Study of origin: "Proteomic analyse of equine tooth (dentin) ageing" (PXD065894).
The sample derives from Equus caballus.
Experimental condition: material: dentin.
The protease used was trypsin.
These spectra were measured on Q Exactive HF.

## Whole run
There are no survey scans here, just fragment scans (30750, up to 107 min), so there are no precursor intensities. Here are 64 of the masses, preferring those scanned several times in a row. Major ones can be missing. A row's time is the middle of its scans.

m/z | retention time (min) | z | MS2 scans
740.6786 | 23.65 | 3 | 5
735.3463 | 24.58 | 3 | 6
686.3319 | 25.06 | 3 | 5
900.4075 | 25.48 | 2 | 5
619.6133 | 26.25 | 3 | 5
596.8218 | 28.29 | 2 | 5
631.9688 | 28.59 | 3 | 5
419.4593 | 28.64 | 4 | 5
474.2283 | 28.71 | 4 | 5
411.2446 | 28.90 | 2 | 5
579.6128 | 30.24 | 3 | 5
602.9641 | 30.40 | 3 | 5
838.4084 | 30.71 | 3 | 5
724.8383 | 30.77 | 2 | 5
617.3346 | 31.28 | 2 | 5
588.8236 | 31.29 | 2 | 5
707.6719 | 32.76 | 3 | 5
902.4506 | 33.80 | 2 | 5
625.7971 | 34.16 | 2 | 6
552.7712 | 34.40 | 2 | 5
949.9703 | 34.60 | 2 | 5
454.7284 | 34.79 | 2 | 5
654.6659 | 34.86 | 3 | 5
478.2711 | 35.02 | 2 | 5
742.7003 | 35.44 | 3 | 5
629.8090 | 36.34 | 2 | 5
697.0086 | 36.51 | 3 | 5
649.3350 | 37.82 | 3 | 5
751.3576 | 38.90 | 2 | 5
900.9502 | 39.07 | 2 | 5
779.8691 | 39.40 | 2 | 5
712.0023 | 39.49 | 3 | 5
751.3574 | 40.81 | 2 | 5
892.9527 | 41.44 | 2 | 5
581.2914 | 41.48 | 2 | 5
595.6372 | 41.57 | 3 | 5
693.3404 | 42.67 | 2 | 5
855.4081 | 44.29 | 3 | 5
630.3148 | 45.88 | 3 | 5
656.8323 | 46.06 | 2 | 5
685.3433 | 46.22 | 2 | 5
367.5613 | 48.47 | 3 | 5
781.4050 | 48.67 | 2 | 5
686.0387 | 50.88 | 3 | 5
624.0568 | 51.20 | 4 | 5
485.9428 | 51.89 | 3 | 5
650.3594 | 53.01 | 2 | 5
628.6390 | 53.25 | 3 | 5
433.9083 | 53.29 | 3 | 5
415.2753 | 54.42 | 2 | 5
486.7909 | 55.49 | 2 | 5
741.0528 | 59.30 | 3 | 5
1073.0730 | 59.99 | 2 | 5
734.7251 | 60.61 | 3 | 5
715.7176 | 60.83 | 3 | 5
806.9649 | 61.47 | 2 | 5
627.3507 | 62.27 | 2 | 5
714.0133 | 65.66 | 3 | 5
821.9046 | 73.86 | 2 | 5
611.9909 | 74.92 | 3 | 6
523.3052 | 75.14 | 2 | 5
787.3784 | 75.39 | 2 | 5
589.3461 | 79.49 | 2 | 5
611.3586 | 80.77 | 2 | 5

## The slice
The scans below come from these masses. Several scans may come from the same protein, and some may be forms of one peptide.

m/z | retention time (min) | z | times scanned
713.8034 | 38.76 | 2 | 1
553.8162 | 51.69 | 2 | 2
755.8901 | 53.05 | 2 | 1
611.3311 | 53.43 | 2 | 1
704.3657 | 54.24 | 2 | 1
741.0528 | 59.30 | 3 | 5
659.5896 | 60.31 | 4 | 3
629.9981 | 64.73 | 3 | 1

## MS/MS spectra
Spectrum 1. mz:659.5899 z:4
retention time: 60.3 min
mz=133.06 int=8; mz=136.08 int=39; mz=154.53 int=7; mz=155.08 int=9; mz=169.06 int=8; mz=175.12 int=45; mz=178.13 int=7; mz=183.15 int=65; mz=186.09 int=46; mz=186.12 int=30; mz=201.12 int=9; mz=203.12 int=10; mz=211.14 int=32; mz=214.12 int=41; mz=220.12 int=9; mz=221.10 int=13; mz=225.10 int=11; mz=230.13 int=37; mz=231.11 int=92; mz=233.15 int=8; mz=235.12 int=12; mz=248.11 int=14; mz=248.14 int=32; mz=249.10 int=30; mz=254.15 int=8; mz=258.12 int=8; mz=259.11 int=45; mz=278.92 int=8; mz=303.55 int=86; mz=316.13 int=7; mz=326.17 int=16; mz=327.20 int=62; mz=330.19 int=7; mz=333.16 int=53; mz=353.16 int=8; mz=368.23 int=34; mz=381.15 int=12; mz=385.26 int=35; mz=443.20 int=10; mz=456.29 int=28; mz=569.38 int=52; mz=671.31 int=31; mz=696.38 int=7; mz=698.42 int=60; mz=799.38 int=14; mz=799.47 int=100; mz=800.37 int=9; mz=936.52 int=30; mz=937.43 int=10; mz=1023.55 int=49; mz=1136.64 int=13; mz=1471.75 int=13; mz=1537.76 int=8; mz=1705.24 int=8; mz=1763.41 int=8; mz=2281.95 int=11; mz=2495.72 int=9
Ion assignments: 175.12: y1 | 385.26: y3 | 456.29: y4 | 569.38: y5 | 698.42: y6 | 799.47: y7 | 936.52: y8 | 1023.55: y9 | 1136.64: y10 | 1471.75: y13 | 333.16: b3 | 368.23: y3-NH3 | 258.12: b2-H2O | 259.11: b2-NH3 | 316.13: b3-NH3 | 443.20: b4-H2O | 671.31: b6-H2O | 799.38: b7-H2O | 937.43: b8-NH3 | 248.14: a2 | 183.15: int PI-CO | 186.09: int GQ | 201.12: int LS | 211.14: int PI | 225.10: int SH | 235.12: int HP | 326.17: int PID | 381.15: int DQH | 136.08: imm Y
First choice: QFGQLDQHPIDGYLSHTELAPLR (near certain, 99%)
From: SPARC (SPARC, F7APH4)

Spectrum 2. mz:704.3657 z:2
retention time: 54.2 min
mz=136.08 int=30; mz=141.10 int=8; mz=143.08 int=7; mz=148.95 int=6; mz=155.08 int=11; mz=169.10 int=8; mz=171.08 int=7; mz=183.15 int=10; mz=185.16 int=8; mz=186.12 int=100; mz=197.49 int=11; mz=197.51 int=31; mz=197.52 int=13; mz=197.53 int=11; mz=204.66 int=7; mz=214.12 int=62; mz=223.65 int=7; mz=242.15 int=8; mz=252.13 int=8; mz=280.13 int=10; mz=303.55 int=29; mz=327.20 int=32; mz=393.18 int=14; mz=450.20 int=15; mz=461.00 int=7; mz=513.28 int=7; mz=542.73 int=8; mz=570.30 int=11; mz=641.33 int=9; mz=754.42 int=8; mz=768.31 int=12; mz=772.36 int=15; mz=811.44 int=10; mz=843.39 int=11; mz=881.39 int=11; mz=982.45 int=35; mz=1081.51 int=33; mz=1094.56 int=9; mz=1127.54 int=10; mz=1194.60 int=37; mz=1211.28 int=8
Ion assignments: 768.31: y6 | 881.39: y7 | 982.45: y8 | 1081.51: y9 | 1194.60: y10 | 214.12: b2 | 327.20: b3 | 186.12: a2 | 136.08: imm Y
First choice: NVLVTLYERDEG (likely, 80%)
From: SPARC (SPARC, F7APH4), if the peptide is right

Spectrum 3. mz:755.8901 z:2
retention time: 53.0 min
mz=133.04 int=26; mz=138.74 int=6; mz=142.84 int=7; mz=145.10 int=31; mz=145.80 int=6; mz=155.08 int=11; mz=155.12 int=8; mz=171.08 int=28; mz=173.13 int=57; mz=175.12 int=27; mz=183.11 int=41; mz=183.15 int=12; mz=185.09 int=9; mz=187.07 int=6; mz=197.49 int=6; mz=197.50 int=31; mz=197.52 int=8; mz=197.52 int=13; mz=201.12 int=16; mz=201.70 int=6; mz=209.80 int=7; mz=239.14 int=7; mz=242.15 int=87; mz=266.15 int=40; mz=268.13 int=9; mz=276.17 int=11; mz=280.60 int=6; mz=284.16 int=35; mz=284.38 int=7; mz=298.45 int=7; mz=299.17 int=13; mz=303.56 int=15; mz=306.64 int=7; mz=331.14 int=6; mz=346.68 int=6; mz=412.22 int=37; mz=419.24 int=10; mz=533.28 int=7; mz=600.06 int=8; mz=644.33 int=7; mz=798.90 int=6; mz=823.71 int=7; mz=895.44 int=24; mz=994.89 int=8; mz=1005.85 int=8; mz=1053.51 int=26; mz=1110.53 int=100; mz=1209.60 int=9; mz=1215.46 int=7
Ion assignments: 175.12: y1 | 419.24: y3 | 533.28: y4 | 895.44: y7 | 1053.51: y9 | 1110.53: y10 | 1209.60: y11 | 201.12: b2 | 183.11: b2-H2O | 284.16: b3-H2O | 173.13: a2
First choice: VTTVGGTSFQNPFR (near certain, 99%)
From: Tripeptidyl-peptidase 1 (TPP1, F6TJX5)

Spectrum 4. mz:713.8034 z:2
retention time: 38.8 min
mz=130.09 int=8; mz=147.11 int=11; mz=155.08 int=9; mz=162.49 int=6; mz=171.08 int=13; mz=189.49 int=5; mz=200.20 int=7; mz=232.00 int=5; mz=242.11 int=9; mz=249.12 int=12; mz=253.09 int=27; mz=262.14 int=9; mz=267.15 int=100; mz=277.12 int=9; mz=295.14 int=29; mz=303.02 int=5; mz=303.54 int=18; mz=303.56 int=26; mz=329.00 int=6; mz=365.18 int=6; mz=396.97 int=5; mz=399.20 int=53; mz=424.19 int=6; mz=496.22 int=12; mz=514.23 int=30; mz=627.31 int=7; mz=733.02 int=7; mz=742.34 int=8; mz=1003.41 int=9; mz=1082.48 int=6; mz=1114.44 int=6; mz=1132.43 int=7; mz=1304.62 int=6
Ion assignments: 147.11: y1 | 262.14: y2 | 399.20: y3 | 514.23: y4 | 627.31: y5 | 742.34: y6 | 1003.41: y8 | 295.14: b2 | 424.19: b3 | 130.09: y1-NH3 | 496.22: y4-H2O | 1114.44: y9-H2O | 267.15: a2 | 249.12: int FE-CO | 253.09: int DH | 277.12: int FE
First choice: FFETC[Carbamidomethyl]DLDHDK (near certain, 99%)
From: SPARC (SPARC, F7APH4)

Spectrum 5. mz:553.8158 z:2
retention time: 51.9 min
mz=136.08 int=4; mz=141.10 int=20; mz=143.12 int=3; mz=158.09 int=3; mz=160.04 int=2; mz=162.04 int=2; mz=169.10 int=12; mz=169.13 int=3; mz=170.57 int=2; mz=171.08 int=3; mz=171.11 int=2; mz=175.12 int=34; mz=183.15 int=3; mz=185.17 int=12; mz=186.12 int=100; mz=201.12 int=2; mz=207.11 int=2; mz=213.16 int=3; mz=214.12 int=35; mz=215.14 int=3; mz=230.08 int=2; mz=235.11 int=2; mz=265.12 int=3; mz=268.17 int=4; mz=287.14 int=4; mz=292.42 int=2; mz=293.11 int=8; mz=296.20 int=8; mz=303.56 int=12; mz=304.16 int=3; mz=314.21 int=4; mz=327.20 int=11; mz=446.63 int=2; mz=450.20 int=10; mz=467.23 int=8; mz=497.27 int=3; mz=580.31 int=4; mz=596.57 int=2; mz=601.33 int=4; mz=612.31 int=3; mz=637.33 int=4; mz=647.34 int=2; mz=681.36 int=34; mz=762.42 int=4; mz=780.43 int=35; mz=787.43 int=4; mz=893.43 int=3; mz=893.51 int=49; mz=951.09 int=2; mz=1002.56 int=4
Ion assignments: 175.12: y1 | 304.16: y2 | 467.23: y3 | 580.31: y4 | 681.36: y5 | 780.43: y6 | 893.51: y7 | 214.12: b2 | 327.20: b3 | 158.09: y1-NH3 | 287.14: y2-NH3 | 450.20: y3-NH3 | 762.42: y6-H2O | 186.12: a2 | 185.17: int VL-CO | 201.12: int VT | 213.16: int VL | 215.14: int TL | 265.12: int YE-CO | 293.11: int YE | 296.20: int LVT-H2O | 314.21: int LVT | 136.08: imm Y
First choice: NVLVTLYER (near certain, 99%)
From: SPARC (SPARC, F7APH4)

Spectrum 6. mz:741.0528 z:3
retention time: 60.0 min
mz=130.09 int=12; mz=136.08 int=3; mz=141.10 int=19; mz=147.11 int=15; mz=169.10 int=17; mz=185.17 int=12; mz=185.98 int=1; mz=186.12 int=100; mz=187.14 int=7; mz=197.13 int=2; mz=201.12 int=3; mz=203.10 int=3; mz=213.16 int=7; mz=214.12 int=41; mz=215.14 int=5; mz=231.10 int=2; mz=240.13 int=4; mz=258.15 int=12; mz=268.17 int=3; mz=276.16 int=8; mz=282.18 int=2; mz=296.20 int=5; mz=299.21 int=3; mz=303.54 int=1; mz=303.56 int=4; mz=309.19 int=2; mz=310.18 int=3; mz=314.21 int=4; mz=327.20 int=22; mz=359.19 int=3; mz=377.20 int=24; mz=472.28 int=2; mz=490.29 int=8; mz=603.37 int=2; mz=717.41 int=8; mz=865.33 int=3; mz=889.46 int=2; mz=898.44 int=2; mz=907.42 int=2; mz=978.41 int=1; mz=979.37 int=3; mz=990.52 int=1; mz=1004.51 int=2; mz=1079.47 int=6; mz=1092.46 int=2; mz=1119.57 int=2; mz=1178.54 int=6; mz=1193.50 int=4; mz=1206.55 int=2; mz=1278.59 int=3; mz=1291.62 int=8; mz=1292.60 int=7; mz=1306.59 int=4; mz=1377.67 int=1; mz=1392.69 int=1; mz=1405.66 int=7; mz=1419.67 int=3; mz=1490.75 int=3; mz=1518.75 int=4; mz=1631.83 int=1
Ion assignments: 147.11: y1 | 276.16: y2 | 377.20: y3 | 490.29: y4 | 603.37: y5 | 717.41: y6 | 889.46: y8 | 898.44: y15++ | 1004.51: y17++ | 214.12: b2 | 327.20: b3 | 130.09: y1-NH3 | 258.15: y2-H2O | 359.19: y3-H2O | 472.28: y4-H2O | 309.19: b3-H2O | 310.18: b3-NH3 | 186.12: a2 | 299.21: a3 | 185.17: int VL-CO | 187.14: int TL-CO | 197.13: int TL-H2O | 201.12: int VT | 203.10: int TE-CO | 213.16: int VL | 215.14: int TL | 231.10: int TE | 296.20: int LVT-H2O | 314.21: int LVT | 136.08: imm Y
First choice: NVLVTLYERDEGN[Deamidated]NLLTEK (very likely, 95%)
From: SPARC (SPARC, F7APH4)

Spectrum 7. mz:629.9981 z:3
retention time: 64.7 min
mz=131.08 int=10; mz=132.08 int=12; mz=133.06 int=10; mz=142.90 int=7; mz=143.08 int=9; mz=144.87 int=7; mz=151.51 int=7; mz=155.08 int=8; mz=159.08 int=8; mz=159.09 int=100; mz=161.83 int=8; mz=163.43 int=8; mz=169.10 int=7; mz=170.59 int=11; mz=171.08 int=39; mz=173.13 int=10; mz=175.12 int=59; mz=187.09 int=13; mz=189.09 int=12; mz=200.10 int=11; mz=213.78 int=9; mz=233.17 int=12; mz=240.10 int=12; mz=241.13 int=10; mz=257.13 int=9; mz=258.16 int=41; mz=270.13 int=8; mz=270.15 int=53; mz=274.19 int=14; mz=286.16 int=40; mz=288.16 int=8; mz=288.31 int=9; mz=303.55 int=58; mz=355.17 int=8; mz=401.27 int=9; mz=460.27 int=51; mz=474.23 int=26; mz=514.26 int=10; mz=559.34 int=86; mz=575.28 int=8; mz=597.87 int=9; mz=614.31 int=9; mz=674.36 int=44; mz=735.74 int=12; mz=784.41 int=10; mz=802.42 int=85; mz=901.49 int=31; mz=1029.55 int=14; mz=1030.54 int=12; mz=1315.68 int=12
Ion assignments: 175.12: y1 | 274.19: y2 | 460.27: y3 | 559.34: y4 | 674.36: y5 | 802.42: y6 | 901.49: y7 | 1029.55: y8 | 1315.68: y11 | 189.09: b2 | 288.16: b3 | 474.23: b4 | 784.41: y6-H2O | 171.08: b2-H2O | 270.15: b3-H2O | 131.08: int SA-CO | 159.08: int SA | 200.10: int AQ | 257.13: int QQ | 258.16: int VW-CO | 286.16: int VW | 159.09: imm W
First choice: STVWVSAQQVQDVWVR (near certain, 99%)
From: Secreted phosphoprotein 24 (SPP2, F7DIX7)

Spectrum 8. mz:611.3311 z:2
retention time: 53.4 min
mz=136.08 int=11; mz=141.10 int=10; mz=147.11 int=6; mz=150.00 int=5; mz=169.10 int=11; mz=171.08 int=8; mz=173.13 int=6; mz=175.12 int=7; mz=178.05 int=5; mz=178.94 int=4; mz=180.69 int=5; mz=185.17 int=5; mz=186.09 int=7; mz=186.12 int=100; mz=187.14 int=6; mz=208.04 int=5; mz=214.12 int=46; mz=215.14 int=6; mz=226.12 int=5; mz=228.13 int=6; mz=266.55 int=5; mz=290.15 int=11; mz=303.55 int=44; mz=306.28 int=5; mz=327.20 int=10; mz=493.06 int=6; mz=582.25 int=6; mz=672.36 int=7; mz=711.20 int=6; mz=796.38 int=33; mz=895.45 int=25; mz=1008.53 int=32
Against scan 5, the neutral mass is about 115.03 Da heavier. Recurring here: scan 5's b2 and b3. Shifted by that mass: scan 5's y1 to 290.15 (y2 here), y3 to 582.25 (y4 here), y5 to 796.38 (y6 here), y6 to 895.45 (y7 here), y7 to 1008.53 (y8 here).
Ion assignments: 290.15: y2 | 582.25: y4 | 796.38: y6 | 895.45: y7 | 1008.53: y8 | 214.12: b2 | 327.20: b3 | 186.12: a2 | 187.14: int TL-CO | 215.14: int TL | 136.08: imm Y
First choice: NVLVTLYERD (near certain, 99%)
From: SPARC (SPARC, F7APH4)

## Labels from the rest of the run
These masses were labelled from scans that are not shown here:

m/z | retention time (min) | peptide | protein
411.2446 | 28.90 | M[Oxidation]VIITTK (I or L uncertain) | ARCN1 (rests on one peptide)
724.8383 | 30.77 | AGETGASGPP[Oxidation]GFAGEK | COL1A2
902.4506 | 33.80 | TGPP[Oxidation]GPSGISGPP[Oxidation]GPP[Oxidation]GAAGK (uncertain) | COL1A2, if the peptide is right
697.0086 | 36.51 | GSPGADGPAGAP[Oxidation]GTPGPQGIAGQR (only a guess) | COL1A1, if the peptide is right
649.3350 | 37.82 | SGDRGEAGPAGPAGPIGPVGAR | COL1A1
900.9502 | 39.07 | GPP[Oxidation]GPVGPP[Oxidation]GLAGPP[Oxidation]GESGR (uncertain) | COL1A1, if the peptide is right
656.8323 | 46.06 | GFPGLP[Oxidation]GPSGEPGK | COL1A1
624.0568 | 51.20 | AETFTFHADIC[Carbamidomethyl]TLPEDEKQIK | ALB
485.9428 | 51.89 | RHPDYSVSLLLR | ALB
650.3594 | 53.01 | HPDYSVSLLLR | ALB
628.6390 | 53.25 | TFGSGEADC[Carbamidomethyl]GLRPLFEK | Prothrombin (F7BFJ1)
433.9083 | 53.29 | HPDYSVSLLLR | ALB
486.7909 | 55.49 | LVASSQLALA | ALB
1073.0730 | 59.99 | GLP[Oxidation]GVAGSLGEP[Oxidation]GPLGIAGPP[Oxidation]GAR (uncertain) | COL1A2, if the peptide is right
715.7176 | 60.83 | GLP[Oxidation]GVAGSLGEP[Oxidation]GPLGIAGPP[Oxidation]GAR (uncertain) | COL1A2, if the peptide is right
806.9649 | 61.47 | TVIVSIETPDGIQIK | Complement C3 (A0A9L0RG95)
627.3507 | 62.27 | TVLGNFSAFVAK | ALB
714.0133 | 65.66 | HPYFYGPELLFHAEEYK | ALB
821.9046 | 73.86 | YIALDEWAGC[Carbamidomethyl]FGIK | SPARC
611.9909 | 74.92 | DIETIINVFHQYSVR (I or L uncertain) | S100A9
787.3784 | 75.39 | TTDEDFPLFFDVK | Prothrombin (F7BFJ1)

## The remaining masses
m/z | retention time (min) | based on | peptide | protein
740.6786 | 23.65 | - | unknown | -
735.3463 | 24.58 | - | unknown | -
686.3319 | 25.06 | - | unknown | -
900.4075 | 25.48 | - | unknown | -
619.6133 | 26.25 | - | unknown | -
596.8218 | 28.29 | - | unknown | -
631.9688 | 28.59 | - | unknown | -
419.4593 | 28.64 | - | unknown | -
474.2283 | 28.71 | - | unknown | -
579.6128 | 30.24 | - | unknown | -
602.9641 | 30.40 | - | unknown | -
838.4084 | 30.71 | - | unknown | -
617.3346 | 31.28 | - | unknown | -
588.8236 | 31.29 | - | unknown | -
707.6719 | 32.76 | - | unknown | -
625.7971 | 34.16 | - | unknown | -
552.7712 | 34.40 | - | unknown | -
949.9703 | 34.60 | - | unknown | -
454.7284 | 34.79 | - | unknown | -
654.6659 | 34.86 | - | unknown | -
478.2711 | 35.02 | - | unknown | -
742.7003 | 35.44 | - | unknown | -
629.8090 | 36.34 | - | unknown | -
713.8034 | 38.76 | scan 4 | FFETC[Carbamidomethyl]DLDHDK | SPARC
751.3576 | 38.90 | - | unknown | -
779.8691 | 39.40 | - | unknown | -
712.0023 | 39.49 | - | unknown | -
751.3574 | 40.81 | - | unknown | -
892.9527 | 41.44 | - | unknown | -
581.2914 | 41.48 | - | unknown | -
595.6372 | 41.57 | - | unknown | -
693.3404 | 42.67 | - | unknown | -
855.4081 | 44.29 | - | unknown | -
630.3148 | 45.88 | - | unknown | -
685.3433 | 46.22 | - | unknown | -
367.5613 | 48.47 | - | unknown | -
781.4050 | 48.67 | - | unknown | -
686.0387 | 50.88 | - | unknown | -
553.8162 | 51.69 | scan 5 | NVLVTLYER | SPARC
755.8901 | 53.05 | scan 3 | VTTVGGTSFQNPFR | TPP1
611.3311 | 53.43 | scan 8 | NVLVTLYERD | SPARC
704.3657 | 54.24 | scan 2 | NVLVTLYERDEG (uncertain) | SPARC, if the peptide is right
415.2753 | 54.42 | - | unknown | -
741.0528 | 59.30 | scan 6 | NVLVTLYERDEGN[Deamidated]NLLTEK | SPARC
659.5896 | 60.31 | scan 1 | QFGQLDQHPIDGYLSHTELAPLR | SPARC
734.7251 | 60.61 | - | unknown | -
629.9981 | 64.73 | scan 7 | STVWVSAQQVQDVWVR | SPP2
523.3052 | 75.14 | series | likely an ethoxylated polymer, in a series 44.026 Da apart in neutral mass | -
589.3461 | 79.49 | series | likely an ethoxylated polymer, in a series 44.026 Da apart in neutral mass | -
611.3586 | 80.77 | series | likely an ethoxylated polymer, in a series 44.026 Da apart in neutral mass | -

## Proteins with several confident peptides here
- Scans 1, 4, 5, 6 and 8: 5 peptides of SPARC (SPARC, F7APH4). These scans cover residues 256-274, 317-339 and 352-362 of its 386 residues. Scan 2 may belong here too.